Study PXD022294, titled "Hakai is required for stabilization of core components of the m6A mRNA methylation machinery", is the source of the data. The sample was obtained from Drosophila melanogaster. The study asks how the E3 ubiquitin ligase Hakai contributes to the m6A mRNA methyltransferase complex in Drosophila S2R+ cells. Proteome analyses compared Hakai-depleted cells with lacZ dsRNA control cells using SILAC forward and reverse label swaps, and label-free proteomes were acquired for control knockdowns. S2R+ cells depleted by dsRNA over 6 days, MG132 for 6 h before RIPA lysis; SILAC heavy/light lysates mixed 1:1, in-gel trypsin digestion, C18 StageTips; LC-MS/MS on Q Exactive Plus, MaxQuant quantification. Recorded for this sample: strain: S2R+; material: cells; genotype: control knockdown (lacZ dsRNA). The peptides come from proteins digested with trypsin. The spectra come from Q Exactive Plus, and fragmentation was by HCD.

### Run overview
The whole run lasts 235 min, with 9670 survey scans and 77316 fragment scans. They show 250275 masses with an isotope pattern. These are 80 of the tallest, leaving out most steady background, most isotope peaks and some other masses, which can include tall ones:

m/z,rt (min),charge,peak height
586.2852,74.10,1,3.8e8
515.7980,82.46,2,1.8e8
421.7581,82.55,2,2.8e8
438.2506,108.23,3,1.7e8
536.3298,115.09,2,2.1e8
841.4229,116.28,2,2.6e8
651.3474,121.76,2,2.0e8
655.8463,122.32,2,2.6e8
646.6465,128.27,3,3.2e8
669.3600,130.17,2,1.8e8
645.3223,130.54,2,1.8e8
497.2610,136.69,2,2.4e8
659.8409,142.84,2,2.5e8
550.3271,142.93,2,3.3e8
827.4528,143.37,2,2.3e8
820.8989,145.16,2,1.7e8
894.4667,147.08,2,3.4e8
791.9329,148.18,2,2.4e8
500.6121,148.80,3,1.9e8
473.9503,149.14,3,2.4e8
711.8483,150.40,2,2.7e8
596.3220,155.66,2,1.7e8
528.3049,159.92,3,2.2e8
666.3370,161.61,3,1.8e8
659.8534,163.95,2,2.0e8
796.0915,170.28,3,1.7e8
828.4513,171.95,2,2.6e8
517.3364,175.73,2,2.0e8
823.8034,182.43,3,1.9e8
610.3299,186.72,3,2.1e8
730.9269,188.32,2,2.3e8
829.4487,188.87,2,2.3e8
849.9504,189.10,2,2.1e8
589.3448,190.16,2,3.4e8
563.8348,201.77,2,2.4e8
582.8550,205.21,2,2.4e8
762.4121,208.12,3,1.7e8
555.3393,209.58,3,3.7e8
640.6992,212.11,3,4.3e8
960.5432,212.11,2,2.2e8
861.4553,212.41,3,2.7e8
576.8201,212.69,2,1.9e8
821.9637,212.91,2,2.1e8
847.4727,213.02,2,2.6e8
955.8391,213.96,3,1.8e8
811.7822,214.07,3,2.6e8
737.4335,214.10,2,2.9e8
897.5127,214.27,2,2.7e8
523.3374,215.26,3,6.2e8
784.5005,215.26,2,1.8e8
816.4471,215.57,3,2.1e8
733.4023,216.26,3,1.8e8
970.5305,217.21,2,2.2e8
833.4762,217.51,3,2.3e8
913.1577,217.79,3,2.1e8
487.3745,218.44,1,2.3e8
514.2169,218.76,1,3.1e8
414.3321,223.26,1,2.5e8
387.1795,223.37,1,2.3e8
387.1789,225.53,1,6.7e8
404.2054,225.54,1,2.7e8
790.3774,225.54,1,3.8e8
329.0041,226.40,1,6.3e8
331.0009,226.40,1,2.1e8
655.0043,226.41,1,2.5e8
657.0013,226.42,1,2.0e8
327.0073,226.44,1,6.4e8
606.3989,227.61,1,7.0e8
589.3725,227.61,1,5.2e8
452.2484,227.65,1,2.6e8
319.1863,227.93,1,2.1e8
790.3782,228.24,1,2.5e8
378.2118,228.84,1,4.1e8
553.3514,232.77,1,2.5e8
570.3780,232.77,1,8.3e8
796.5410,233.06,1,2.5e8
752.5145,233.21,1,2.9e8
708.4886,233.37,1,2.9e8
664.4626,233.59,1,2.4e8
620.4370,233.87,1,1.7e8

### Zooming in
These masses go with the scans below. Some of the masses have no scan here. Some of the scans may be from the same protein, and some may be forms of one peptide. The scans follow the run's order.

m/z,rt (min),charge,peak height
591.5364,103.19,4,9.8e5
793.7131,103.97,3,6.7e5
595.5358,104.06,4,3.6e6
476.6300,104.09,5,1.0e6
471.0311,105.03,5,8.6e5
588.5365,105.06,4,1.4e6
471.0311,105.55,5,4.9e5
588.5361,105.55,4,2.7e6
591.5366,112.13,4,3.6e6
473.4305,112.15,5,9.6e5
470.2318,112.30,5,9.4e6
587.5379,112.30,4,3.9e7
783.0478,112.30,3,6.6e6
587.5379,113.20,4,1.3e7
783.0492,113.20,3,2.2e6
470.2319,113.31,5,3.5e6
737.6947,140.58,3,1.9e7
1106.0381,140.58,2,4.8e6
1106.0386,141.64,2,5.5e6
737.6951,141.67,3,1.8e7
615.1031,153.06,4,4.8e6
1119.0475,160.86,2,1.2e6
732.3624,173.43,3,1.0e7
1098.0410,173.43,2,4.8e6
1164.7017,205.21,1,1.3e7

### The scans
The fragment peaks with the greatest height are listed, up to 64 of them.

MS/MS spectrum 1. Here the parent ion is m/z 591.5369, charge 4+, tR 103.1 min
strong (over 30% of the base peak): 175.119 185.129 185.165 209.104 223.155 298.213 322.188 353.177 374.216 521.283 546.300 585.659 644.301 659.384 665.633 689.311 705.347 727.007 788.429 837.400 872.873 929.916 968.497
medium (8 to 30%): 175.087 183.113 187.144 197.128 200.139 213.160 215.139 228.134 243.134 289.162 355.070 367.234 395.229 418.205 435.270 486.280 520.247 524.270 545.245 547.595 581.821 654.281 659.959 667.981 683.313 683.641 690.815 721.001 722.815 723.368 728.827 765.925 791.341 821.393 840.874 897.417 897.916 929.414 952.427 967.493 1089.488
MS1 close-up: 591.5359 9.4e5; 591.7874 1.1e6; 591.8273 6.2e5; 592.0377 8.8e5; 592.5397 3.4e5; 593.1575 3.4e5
Proposed sequence: AILAHIYHHAM(ox)HDNW(ox)FQAR - 90%
From: Eukaryotic translation initiation factor 3 subunit C (eIF3c, A1ZAX1)
Fragment ions: 175.119 is y1 | 185.129 is b2 | 209.104 is internal AH | 298.213 is b3 | 322.188 is internal LAH | 374.216 is y3 | 435.270 is internal ILAH | 521.283 is y4 | 545.245 is y8++ | 547.595 is b14+++ | 654.281 is y10++ | 665.633 is y15+++ | 689.311 is y16+++ | 690.815 is y11-CH4SO++ | 722.815 is y11++ | 727.007 is y17+++ | 791.341 is y12++ | 837.400 is y6 | 840.874 is y13-CH4SO++ | 872.873 is y13++ | 897.417 is y14-CH4SO++ | 897.916 is y14-CH4SO++ isotope | 929.414 is y14++ | 929.916 is y14++ isotope | 952.427 is y7 | 1089.488 is y8

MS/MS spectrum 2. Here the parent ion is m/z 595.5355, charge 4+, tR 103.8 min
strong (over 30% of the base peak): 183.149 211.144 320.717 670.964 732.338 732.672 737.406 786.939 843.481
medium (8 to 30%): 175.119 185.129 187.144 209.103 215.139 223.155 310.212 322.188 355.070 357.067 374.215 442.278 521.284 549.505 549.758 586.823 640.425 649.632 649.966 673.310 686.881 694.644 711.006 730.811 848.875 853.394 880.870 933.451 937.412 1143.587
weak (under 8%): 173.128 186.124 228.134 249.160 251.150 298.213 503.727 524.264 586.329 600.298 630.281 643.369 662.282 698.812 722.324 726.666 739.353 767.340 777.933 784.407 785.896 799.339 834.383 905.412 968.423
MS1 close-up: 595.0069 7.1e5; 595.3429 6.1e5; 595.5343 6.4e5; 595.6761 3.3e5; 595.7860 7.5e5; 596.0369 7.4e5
Relative to scan 1, this peptide measures about 15.99 Da heavier. Shared peaks include that scan's b2, b3, y1, y3 and y4. Moved by the same mass, divided by the ion's charge: that scan's y6 to 853.394, y7 to 968.423, y10++ to 662.282, y11++ to 730.811, y12++ to 799.339.
Proposed sequence: AILAHIYHHAM(ox)HDNW(diox)FQAR - 85%
From: Eukaryotic translation initiation factor 3 subunit C (eIF3c, A1ZAX1)
Fragment ions: 175.119 is y1 | 185.129 is b2 | 298.213 is b3 | 322.188 is internal LAH | 374.215 is y3 | 521.284 is y4 | 549.505 is y17++++ | 549.758 is y17++++ isotope | 630.281 is y10-CH4SO++ | 662.282 is y10++ | 670.964 is y15+++ | 694.644 is y16+++ | 698.812 is y11-CH4SO++ | 722.324 is y5-NH3 | 730.811 is y11++ | 732.338 is y17+++ | 732.672 is y17+++ isotope | 739.353 is y5 | 767.340 is y12-CH4SO++ | 799.339 is y12++ | 848.875 is y13-CH4SO++ | 853.394 is y6 | 880.870 is y13++ | 905.412 is y14-CH4SO++ | 937.412 is y14++ | 968.423 is y7

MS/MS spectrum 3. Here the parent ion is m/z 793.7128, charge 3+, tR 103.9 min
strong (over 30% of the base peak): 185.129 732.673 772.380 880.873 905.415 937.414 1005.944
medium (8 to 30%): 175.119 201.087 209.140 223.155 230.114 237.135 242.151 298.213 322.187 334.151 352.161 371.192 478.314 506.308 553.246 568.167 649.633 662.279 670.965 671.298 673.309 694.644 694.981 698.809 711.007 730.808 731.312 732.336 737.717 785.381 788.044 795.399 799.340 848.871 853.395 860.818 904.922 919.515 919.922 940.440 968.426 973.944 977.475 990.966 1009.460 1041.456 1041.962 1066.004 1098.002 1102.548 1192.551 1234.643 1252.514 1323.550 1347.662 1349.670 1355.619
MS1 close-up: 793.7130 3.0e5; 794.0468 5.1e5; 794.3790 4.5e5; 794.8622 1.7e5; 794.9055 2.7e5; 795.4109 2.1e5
Same neutral mass as scan 2, in a different charge state and at about the same time. Recurring here: scan 2's y7, y10++, y11++, y12++, y13++, y14++, y16+++ and y17+++.
Proposed sequence: AILAHIYHHAM(ox)HDNW(diox)FQAR - 85%
From: Eukaryotic translation initiation factor 3 subunit C (eIF3c, A1ZAX1)
Fragment ions: 175.119 is y1 | 185.129 is b2 | 298.213 is b3 | 322.187 is internal LAH | 478.314 is a5 | 506.308 is b5 | 553.246 is y8++ | 662.279 is y10++ | 694.644 is y16+++ | 694.981 is y16+++ isotope | 698.809 is y11-CH4SO++ | 730.808 is y11++ | 731.312 is y11++ isotope | 732.336 is y17+++ | 732.673 is y17+++ isotope | 772.380 is p-CH4SO+++ | 788.044 is p-NH3+++ | 799.340 is y12++ | 848.871 is y13-CH4SO++ | 853.395 is y6 | 880.873 is y13++ | 905.415 is y14-CH4SO++ | 919.515 is b8 | 937.414 is y14++ | 968.426 is y7 | 973.944 is y15-CH4SO++ | 1005.944 is y15++ | 1009.460 is y16-CH4SO++ | 1041.456 is y16++ | 1041.962 is y16++ isotope | 1066.004 is y17-CH4SO++ | 1098.002 is y17++ | 1252.514 is y9 | 1323.550 is y10

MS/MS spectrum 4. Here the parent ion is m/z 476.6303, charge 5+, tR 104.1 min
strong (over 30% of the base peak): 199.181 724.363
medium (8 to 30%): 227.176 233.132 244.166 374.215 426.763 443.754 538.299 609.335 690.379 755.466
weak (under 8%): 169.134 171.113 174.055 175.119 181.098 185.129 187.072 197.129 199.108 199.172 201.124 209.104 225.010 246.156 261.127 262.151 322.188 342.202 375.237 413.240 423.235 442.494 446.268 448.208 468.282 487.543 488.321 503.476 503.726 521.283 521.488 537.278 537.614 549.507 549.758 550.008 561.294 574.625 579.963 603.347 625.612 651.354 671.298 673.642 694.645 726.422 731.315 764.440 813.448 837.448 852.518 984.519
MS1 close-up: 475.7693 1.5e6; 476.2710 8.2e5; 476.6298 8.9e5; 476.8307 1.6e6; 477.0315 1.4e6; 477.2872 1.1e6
Same neutral mass and time as scan 2, whose b2, y3, y4, y16+++ and y17++++ recur. So it is probably the same peptide, although on its own this scan gives no match.
Proposed sequence: none found

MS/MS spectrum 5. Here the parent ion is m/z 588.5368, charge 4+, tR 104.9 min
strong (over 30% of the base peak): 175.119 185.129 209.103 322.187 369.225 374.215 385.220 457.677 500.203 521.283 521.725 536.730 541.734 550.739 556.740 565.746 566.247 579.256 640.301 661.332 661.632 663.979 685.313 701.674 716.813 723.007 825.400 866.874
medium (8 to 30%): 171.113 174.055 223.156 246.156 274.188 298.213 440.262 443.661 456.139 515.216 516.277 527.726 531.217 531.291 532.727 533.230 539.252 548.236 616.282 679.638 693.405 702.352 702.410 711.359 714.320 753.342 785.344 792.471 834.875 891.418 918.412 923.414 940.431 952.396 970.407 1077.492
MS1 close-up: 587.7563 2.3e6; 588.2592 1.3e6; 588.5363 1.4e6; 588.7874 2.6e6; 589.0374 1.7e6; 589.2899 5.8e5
Relative to scan 1, this peptide measures about 12.00 Da lighter. Shared peaks include scan 1's b2, b3, y1, y3 and y4. Moved by the same mass, divided by the ion's charge: scan 1's y6 to 825.400, y7 to 940.431, y8 to 1077.492, y8++ to 539.252, y11++ to 716.813.
Proposed sequence: AILAHIYHHAM(ox)HDNW(kyn)FQAR - 85%
From: Eukaryotic translation initiation factor 3 subunit C (eIF3c, A1ZAX1)
Fragment ions: 175.119 is y1 | 185.129 is b2 | 246.156 is y2 | 298.213 is b3 | 322.187 is internal LAH | 374.215 is y3 | 521.283 is y4 | 539.252 is y8++ | 661.632 is y15+++ | 685.313 is y16+++ | 711.359 is y5 | 716.813 is y11++ | 723.007 is y17+++ | 753.342 is y12-CH4SO++ | 785.344 is y12++ | 825.400 is y6 | 834.875 is y13-CH4SO++ | 866.874 is y13++ | 891.418 is y14-CH4SO++ | 923.414 is y14++ | 940.431 is y7 | 1077.492 is y8

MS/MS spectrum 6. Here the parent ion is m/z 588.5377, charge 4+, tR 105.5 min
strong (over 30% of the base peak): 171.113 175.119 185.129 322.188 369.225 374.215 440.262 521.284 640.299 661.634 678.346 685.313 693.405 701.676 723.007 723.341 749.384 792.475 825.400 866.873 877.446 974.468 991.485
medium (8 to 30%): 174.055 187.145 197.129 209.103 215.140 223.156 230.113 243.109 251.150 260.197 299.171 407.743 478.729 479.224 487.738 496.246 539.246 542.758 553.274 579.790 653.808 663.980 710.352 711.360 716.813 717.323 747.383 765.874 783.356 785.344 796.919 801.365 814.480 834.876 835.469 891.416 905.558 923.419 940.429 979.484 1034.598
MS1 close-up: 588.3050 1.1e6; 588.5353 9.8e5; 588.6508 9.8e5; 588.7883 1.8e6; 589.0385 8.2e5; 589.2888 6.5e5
The same precursor as scan 5. The peaks in common include scan 5's y8++, y11++, y12++, y13++, y14++, y15+++, y16+++ and y17+++.
Proposed sequence: AILAHIYHHAM(ox)HDNW(kyn)FQAR - 85%
From: Eukaryotic translation initiation factor 3 subunit C (eIF3c, A1ZAX1)
Fragment ions: 175.119 is y1 | 185.129 is b2 | 322.188 is internal LAH | 374.215 is y3 | 521.284 is y4 | 539.246 is y8++ | 661.634 is y15+++ | 685.313 is y16+++ | 711.360 is y5 | 716.813 is y11++ | 723.007 is y17+++ | 723.341 is y17+++ isotope | 785.344 is y12++ | 825.400 is y6 | 834.876 is y13-CH4SO++ | 866.873 is y13++ | 891.416 is y14-CH4SO++ | 923.419 is y14++ | 940.429 is y7

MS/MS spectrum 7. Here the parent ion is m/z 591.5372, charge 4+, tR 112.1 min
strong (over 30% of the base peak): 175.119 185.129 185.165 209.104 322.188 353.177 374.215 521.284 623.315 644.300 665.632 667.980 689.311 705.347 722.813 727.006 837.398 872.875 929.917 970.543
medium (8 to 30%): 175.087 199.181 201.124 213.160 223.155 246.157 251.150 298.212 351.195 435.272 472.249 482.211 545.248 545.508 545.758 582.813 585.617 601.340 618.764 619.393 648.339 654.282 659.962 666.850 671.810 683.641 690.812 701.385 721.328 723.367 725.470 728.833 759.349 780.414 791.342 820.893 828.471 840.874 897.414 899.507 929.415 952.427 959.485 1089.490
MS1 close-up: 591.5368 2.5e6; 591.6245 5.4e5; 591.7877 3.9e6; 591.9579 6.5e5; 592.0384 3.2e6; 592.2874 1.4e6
The same precursor as scan 1, but 9 min later. Recurring here: scan 1's y10++, y11++, y12++, y13++, y14++, y15+++, y16+++ and y17+++.
Proposed sequence: AILAHIYHHAM(ox)HDNW(ox)FQAR - 90%
From: Eukaryotic translation initiation factor 3 subunit C (eIF3c, A1ZAX1)
Fragment ions: 175.119 is y1 | 185.129 is b2 | 209.104 is internal AH | 223.155 is internal HI-CO | 246.157 is y2 | 251.150 is internal HI | 298.212 is b3 | 322.188 is internal LAH | 374.215 is y3 | 435.272 is internal ILAH | 482.211 is y11+++ | 521.284 is y4 | 545.248 is y8++ | 545.508 is y17++++ | 545.758 is y17++++ isotope | 618.764 is y9++ | 619.393 is b6 | 654.282 is y10++ | 665.632 is y15+++ | 689.311 is y16+++ | 690.812 is y11-CH4SO++ | 722.813 is y11++ | 727.006 is y17+++ | 759.349 is y12-CH4SO++ | 791.342 is y12++ | 820.893 is b14++ | 837.398 is y6 | 840.874 is y13-CH4SO++ | 872.875 is y13++ | 897.414 is y14-CH4SO++ | 929.415 is y14++ | 929.917 is y14++ isotope | 952.427 is y7 | 1089.490 is y8

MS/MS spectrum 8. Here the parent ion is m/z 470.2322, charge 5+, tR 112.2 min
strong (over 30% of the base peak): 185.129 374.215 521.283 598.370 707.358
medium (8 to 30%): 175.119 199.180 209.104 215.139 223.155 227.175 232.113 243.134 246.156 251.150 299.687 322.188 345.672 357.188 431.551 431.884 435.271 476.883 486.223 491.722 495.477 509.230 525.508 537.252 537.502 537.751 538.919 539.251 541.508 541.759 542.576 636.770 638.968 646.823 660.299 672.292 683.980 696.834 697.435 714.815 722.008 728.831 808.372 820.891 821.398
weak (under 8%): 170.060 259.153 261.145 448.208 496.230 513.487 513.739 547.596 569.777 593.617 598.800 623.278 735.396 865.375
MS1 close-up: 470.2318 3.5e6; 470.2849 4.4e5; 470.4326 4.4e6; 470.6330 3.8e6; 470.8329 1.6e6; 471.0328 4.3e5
Relative to scan 1, the neutral mass is about 15.99 Da lighter. Shared peaks include scan 1's b2, b14+++, y1, y3 and y4. Moved by the same mass, divided by the ion's charge: scan 1's y6 to 821.398, y8++ to 537.252, y11++ to 714.815, y15+++ to 660.299, y16+++ to 683.980.
Proposed sequence: AILAHIYHHAM(ox)HDNWFQAR - 99%
From: Eukaryotic translation initiation factor 3 subunit C (eIF3c, A1ZAX1)
Fragment ions: 175.119 is y1 | 185.129 is b2 | 199.180 is internal IL-CO | 209.104 is internal AH | 223.155 is internal HI-CO | 227.175 is internal IL | 246.156 is y2 | 251.150 is internal HI | 261.145 is y4++ | 322.188 is internal LAH | 345.672 is y5-NH3++ | 357.188 is y3-NH3 | 374.215 is y3 | 435.271 is internal ILAH | 476.883 is y11+++ | 521.283 is y4 | 537.252 is y8++ | 537.751 is y8++ isotope | 547.596 is b14+++ | 660.299 is y15+++ | 683.980 is y16+++ | 707.358 is y5 | 714.815 is y11++ | 820.891 is b14++ | 821.398 is y6

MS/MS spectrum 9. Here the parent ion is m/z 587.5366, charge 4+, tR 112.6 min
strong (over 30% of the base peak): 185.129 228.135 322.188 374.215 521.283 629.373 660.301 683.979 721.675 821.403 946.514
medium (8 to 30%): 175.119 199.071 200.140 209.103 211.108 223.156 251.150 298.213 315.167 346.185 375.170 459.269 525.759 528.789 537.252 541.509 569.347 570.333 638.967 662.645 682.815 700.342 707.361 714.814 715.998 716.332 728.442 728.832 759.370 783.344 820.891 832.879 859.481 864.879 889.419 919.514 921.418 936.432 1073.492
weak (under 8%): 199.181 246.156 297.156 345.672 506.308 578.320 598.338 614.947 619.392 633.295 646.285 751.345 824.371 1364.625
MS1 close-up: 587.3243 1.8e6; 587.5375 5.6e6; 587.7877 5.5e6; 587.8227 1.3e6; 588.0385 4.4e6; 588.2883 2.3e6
The same neutral mass as scan 8, in a different charge state and at about the same time. Shared peaks include that scan's y3, y4, y5, y6, y8++, y11++, y15+++ and y16+++.
Proposed sequence: AILAHIYHHAM(ox)HDNWFQAR - 99%
From: Eukaryotic translation initiation factor 3 subunit C (eIF3c, A1ZAX1)
Fragment ions: 175.119 is y1 | 185.129 is b2 | 209.103 is internal AH | 223.156 is internal HI-CO | 246.156 is y2 | 251.150 is internal HI | 298.213 is b3 | 322.188 is internal LAH | 345.672 is y5-NH3++ | 374.215 is y3 | 506.308 is b5 | 521.283 is y4 | 528.789 is b9++ | 537.252 is y8++ | 541.509 is y17++++ | 619.392 is b6 | 646.285 is y10++ | 660.301 is y15+++ | 682.815 is y11-CH4SO++ | 683.979 is y16+++ | 707.361 is y5 | 714.814 is y11++ | 721.675 is y17+++ | 751.345 is y12-CH4SO++ | 759.370 is y18+++ | 783.344 is y12++ | 820.891 is b14++ | 821.403 is y6 | 832.879 is y13-CH4SO++ | 864.879 is y13++ | 889.419 is y14-CH4SO++ | 919.514 is b8 | 921.418 is y14++ | 936.432 is y7 | 1073.492 is y8 | 1364.625 is y11-CH4SO

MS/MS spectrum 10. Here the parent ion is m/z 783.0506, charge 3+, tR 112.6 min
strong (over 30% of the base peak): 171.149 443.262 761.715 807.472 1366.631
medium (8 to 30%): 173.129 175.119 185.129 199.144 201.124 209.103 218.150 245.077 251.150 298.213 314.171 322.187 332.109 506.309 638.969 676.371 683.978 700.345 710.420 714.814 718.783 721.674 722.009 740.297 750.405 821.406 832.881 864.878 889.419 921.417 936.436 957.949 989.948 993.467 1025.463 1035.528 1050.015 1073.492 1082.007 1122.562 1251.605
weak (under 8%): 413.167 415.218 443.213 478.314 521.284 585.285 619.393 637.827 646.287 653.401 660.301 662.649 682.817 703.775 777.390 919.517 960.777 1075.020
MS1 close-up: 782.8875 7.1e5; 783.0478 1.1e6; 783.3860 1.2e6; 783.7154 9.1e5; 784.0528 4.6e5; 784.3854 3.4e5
The same neutral mass as scan 8, at another charge and at about the same time. Recurring here: scan 8's b2, y1, y4, y6, y11++ and y16+++.
Proposed sequence: AILAHIYHHAM(ox)HDNWFQAR - 99%
From: Eukaryotic translation initiation factor 3 subunit C (eIF3c, A1ZAX1)
Fragment ions: 175.119 is y1 | 185.129 is b2 | 298.213 is b3 | 322.187 is internal LAH | 478.314 is a5 | 506.309 is b5 | 521.284 is y4 | 619.393 is b6 | 637.827 is b11++ | 646.287 is y10++ | 682.817 is y11-CH4SO++ | 683.978 is y16+++ | 714.814 is y11++ | 721.674 is y17+++ | 722.009 is y17+++ isotope | 761.715 is p-CH4SO+++ | 821.406 is y6 | 832.881 is y13-CH4SO++ | 864.878 is y13++ | 889.419 is y14-CH4SO++ | 919.517 is b8 | 921.417 is y14++ | 936.436 is y7 | 957.949 is y15-CH4SO++ | 989.948 is y15++ | 993.467 is y16-CH4SO++ | 1025.463 is y16++ | 1050.015 is y17-CH4SO++ | 1073.492 is y8 | 1082.007 is y17++

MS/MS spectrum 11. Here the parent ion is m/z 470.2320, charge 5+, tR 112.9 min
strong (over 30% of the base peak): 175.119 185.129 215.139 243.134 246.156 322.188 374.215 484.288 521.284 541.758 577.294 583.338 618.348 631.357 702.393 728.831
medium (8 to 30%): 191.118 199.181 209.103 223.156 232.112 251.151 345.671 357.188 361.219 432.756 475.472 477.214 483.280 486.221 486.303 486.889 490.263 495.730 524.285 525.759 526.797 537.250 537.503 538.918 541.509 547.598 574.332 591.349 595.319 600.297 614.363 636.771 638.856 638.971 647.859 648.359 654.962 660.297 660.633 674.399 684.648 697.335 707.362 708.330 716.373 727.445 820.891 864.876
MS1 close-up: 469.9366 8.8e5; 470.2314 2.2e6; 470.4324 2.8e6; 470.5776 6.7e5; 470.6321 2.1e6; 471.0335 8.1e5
The same precursor as scan 8. Recurring here: scan 8's b14+++, y1, y2, y3, y4, y5, y8++ and y15+++.
Proposed sequence: AILAHIYHHAM(ox)HDNWFQAR - 99%
From: Eukaryotic translation initiation factor 3 subunit C (eIF3c, A1ZAX1)
Fragment ions: 175.119 is y1 | 185.129 is b2 | 246.156 is y2 | 322.188 is internal LAH | 345.671 is y5-NH3++ | 357.188 is y3-NH3 | 374.215 is y3 | 521.284 is y4 | 537.250 is y8++ | 547.598 is b14+++ | 660.297 is y15+++ | 660.633 is y15+++ isotope | 707.362 is y5 | 820.891 is b14++ | 864.876 is y13++

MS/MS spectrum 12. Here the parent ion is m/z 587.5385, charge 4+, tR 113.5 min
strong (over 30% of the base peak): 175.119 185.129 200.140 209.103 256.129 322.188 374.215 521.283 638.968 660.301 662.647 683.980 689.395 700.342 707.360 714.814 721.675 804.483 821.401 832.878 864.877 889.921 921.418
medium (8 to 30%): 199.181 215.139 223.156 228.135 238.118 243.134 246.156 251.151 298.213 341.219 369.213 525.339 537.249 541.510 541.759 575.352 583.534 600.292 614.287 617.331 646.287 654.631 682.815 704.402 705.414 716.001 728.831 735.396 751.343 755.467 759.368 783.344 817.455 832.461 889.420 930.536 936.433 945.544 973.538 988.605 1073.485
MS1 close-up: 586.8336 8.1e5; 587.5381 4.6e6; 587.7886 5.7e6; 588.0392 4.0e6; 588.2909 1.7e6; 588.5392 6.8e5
Same neutral mass as scan 8, in a different charge state. Shared peaks include scan 8's y3, y4, y5, y6, y8++, y11++, y15+++ and y16+++.
Proposed sequence: AILAHIYHHAM(ox)HDNWFQAR - 99%
From: Eukaryotic translation initiation factor 3 subunit C (eIF3c, A1ZAX1)
Fragment ions: 175.119 is y1 | 185.129 is b2 | 209.103 is internal AH | 223.156 is internal HI-CO | 246.156 is y2 | 251.151 is internal HI | 298.213 is b3 | 322.188 is internal LAH | 374.215 is y3 | 521.283 is y4 | 537.249 is y8++ | 541.510 is y17++++ | 541.759 is y17++++ isotope | 614.287 is y10-CH4SO++ | 646.287 is y10++ | 660.301 is y15+++ | 682.815 is y11-CH4SO++ | 683.980 is y16+++ | 707.360 is y5 | 714.814 is y11++ | 721.675 is y17+++ | 751.343 is y12-CH4SO++ | 759.368 is y18+++ | 783.344 is y12++ | 821.401 is y6 | 832.878 is y13-CH4SO++ | 864.877 is y13++ | 889.420 is y14-CH4SO++ | 889.921 is y14-CH4SO++ isotope | 921.418 is y14++ | 936.433 is y7 | 1073.485 is y8

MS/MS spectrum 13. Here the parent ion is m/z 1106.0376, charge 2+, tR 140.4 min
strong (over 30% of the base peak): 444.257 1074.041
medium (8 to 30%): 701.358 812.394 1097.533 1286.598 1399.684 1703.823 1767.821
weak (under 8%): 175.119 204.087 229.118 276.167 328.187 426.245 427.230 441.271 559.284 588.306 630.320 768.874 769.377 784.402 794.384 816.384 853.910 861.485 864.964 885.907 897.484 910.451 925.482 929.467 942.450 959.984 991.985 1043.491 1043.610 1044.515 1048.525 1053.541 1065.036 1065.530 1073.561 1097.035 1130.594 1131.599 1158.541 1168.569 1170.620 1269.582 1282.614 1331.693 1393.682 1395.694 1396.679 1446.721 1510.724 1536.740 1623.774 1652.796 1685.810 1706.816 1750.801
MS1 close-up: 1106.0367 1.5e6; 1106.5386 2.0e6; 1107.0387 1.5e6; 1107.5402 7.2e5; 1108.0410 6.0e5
Proposed sequence: DLVLM(ox)SHLQDNIDAADPATR - 99%
From: Eukaryotic translation initiation factor 3 subunit C (eIF3c, A1ZAX1)
Fragment ions: 175.119 is y1 | 229.118 is b2 | 276.167 is y2 | 328.187 is b3 | 426.245 is y4-H2O | 427.230 is y4-NH3 | 441.271 is b4 | 444.257 is y4 | 559.284 is y5 | 588.306 is b5 | 630.320 is y6 | 701.358 is y7 | 768.874 is y14++ | 769.377 is y14++ isotope | 784.402 is a7 | 794.384 is b7-H2O | 812.394 is b7 | 816.384 is y8 | 853.910 is y16-CH4SO++ | 861.485 is b8-CH4SO | 885.907 is y16++ | 897.484 is a8 | 910.451 is y17-CH4SO++ | 925.482 is b8 | 929.467 is y9 | 942.450 is y17++ | 959.984 is y18-CH4SO++ | 991.985 is y18++ | 1048.525 is y19++ | 1053.541 is b9 | 1074.041 is p-CH4SO++ | 1097.035 is p-H2O++ | 1097.533 is p-NH3++ | 1158.541 is y11 | 1168.569 is b10 | 1269.582 is y12-NH3 | 1282.614 is b11 | 1286.598 is y12 | 1331.693 is b12-CH4SO | 1395.694 is b12 | 1399.684 is y13 | 1446.721 is b13-CH4SO | 1510.724 is b13 | 1536.740 is y14 | 1623.774 is y15 | 1652.796 is b15 | 1703.823 is b16-CH4SO | 1706.816 is y16-CH4SO | 1750.801 is b16-NH3 | 1767.821 is b16

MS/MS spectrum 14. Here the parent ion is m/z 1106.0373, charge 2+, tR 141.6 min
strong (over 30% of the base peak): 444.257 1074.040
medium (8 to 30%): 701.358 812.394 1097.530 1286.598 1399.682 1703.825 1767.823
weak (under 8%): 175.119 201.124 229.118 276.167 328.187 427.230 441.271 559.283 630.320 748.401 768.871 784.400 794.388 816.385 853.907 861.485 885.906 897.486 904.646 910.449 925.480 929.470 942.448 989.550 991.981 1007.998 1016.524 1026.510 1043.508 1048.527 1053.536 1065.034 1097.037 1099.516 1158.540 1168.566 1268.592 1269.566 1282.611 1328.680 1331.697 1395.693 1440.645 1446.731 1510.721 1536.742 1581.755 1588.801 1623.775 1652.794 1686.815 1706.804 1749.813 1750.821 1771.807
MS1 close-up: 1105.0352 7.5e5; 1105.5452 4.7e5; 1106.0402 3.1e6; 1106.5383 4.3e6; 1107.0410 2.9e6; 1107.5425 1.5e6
Same precursor as scan 13. The peaks in common include scan 13's y13, y14, y14++, y15, y16++, y17++, y18++ and y19++.
Proposed sequence: DLVLM(ox)SHLQDNIDAADPATR - 99%
From: Eukaryotic translation initiation factor 3 subunit C (eIF3c, A1ZAX1)
Fragment ions: 175.119 is y1 | 201.124 is a2 | 229.118 is b2 | 276.167 is y2 | 328.187 is b3 | 427.230 is y4-NH3 | 441.271 is b4 | 444.257 is y4 | 559.283 is y5 | 630.320 is y6 | 701.358 is y7 | 748.401 is b7-CH4SO | 768.871 is y14++ | 784.400 is a7 | 794.388 is b7-H2O | 812.394 is b7 | 816.385 is y8 | 853.907 is y16-CH4SO++ | 861.485 is b8-CH4SO | 885.906 is y16++ | 897.486 is a8 | 910.449 is y17-CH4SO++ | 925.480 is b8 | 929.470 is y9 | 942.448 is y17++ | 991.981 is y18++ | 1016.524 is y19-CH4SO++ | 1043.508 is y10 | 1048.527 is y19++ | 1053.536 is b9 | 1074.040 is p-CH4SO++ | 1097.037 is p-H2O++ | 1097.530 is p-NH3++ | 1158.540 is y11 | 1168.566 is b10 | 1268.592 is y12-H2O | 1269.566 is y12-NH3 | 1282.611 is b11 | 1286.598 is y12 | 1331.697 is b12-CH4SO | 1395.693 is b12 | 1399.682 is y13 | 1446.731 is b13-CH4SO | 1510.721 is b13 | 1536.742 is y14 | 1581.755 is b14 | 1588.801 is b15-CH4SO | 1623.775 is y15 | 1652.794 is b15 | 1703.825 is b16-CH4SO | 1706.804 is y16-CH4SO | 1749.813 is b16-H2O | 1750.821 is b16-H2O isotope | 1767.823 is b16

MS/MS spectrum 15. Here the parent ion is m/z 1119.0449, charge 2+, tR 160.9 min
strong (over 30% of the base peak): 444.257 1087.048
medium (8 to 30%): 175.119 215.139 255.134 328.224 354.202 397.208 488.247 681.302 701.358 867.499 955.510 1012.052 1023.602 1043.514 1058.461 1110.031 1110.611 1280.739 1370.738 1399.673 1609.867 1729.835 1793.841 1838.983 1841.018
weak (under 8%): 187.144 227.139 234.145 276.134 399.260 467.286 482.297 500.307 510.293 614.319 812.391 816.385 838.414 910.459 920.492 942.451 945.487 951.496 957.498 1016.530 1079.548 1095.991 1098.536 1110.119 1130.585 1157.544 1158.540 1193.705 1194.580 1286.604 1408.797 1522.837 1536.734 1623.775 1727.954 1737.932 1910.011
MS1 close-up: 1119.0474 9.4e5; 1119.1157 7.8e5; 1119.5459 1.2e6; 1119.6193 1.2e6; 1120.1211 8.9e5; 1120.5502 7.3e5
Relative to scan 13, the neutral mass is about 26.01 Da heavier. Recurring here: that scan's y1, y4, y8, y11, y12, y13, y15 and y17++. Shifted by that mass: scan 13's b2 to 255.134, b3 to 354.202, b4 to 467.286, b5 to 614.319, b7 to 838.414.
Proposed sequence: (+26)-DLVLM(ox)SHLQDNIDAADPATR - 50%
From: Eukaryotic translation initiation factor 3 subunit C (eIF3c, A1ZAX1), if the peptide is right
Fragment ions: 175.119 is y1 | 227.139 is a2 | 255.134 is b2 | 354.202 is b3 | 444.257 is y4 | 467.286 is b4 | 614.319 is b5 | 701.358 is b6 | 812.391 is y15++ | 816.385 is y8 | 838.414 is b7 | 942.451 is y17++ | 951.496 is b8 | 1043.514 is y10 | 1079.548 is b9 | 1087.048 is p-CH4SO++ | 1130.585 is b10-CH4SO | 1158.540 is y11 | 1194.580 is b10 | 1286.604 is y12 | 1399.673 is y13 | 1536.734 is b13 | 1623.775 is y15 | 1729.835 is b16-CH4SO | 1793.841 is b16

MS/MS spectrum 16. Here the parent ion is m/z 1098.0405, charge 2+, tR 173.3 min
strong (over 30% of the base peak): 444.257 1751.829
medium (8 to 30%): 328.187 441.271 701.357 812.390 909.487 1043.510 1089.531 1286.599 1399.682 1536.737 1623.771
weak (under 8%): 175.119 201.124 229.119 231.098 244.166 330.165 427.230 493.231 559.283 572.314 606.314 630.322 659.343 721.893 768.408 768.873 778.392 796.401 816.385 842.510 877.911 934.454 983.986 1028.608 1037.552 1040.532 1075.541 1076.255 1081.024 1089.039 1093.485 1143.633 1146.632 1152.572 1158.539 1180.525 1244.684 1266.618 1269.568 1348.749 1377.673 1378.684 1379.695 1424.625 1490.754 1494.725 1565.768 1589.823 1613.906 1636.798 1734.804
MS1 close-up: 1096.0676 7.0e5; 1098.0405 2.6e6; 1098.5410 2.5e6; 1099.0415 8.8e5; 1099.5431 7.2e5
Against scan 14, this peptide measures about 15.99 Da lighter. Shared peaks include scan 14's y8, y10, y11, y12, y13, y14, y14++ and y15. Moved by the same mass: that scan's b7 to 796.401, b8 to 909.487, b9 to 1037.552, b10 to 1152.572, b11 to 1266.618.
Proposed sequence: DLVLMSHLQDNIDAADPATR - 99%
From: Eukaryotic translation initiation factor 3 subunit C (eIF3c, A1ZAX1)
Fragment ions: 175.119 is y1 | 201.124 is a2 | 229.119 is b2 | 328.187 is b3 | 427.230 is y4-NH3 | 441.271 is b4 | 444.257 is y4 | 559.283 is y5 | 572.314 is b5 | 630.322 is y6 | 659.343 is b6 | 701.357 is y7 | 768.408 is a7 | 768.873 is y14++ | 778.392 is b7-H2O | 796.401 is b7 | 812.390 is y15++ | 816.385 is y8 | 877.911 is y16++ | 909.487 is b8 | 934.454 is y17++ | 983.986 is y18++ | 1037.552 is b9 | 1040.532 is y19++ | 1043.510 is y10 | 1089.039 is p-H2O++ | 1089.531 is p-NH3++ | 1152.572 is b10 | 1158.539 is y11 | 1266.618 is b11 | 1269.568 is y12-NH3 | 1286.599 is y12 | 1379.695 is b12 | 1399.682 is y13 | 1494.725 is b13 | 1536.737 is y14 | 1565.768 is b14 | 1623.771 is y15 | 1636.798 is b15 | 1734.804 is b16-NH3 | 1751.829 is b16

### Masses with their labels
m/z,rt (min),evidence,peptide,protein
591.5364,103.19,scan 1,AILAHIYHHAM(ox)HDNW(ox)FQAR,eIF3c
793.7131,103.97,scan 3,AILAHIYHHAM(ox)HDNW(diox)FQAR,eIF3c
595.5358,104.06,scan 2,AILAHIYHHAM(ox)HDNW(diox)FQAR,eIF3c
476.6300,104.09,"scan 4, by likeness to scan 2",AILAHIYHHAM(ox)HDNW(diox)FQAR,eIF3c
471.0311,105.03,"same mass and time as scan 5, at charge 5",AILAHIYHHAM(ox)HDNW(kyn)FQAR,eIF3c
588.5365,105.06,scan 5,AILAHIYHHAM(ox)HDNW(kyn)FQAR,eIF3c
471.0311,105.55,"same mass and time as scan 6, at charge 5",AILAHIYHHAM(ox)HDNW(kyn)FQAR,eIF3c
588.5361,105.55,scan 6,AILAHIYHHAM(ox)HDNW(kyn)FQAR,eIF3c
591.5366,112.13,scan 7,AILAHIYHHAM(ox)HDNW(ox)FQAR,eIF3c
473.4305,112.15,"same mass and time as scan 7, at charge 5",AILAHIYHHAM(ox)HDNW(ox)FQAR,eIF3c
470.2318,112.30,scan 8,AILAHIYHHAM(ox)HDNWFQAR,eIF3c
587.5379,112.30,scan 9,AILAHIYHHAM(ox)HDNWFQAR,eIF3c
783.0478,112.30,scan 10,AILAHIYHHAM(ox)HDNWFQAR,eIF3c
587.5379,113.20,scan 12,AILAHIYHHAM(ox)HDNWFQAR,eIF3c
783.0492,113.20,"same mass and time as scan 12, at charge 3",AILAHIYHHAM(ox)HDNWFQAR,eIF3c
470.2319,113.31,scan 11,AILAHIYHHAM(ox)HDNWFQAR,eIF3c
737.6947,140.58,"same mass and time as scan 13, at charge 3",DLVLM(ox)SHLQDNIDAADPATR,eIF3c
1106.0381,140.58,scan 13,DLVLM(ox)SHLQDNIDAADPATR,eIF3c
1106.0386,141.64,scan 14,DLVLM(ox)SHLQDNIDAADPATR,eIF3c
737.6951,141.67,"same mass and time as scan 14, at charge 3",DLVLM(ox)SHLQDNIDAADPATR,eIF3c
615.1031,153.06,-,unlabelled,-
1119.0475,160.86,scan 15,(+26)-DLVLM(ox)SHLQDNIDAADPATR (uncertain),"eIF3c, if the peptide is right"
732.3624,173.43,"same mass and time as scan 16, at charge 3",DLVLMSHLQDNIDAADPATR,eIF3c
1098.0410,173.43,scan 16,DLVLMSHLQDNIDAADPATR,eIF3c
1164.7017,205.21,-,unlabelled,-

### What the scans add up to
- Scans 1, 2, 3, 5, 6, 7, 8, 9, 10, 11, 12, 13, 14 and 16: 2 peptides of Eukaryotic translation initiation factor 3 subunit C (eIF3c, A1ZAX1). These scans cover residues 534-572 of its 910 residues. Scan 15 may belong here too.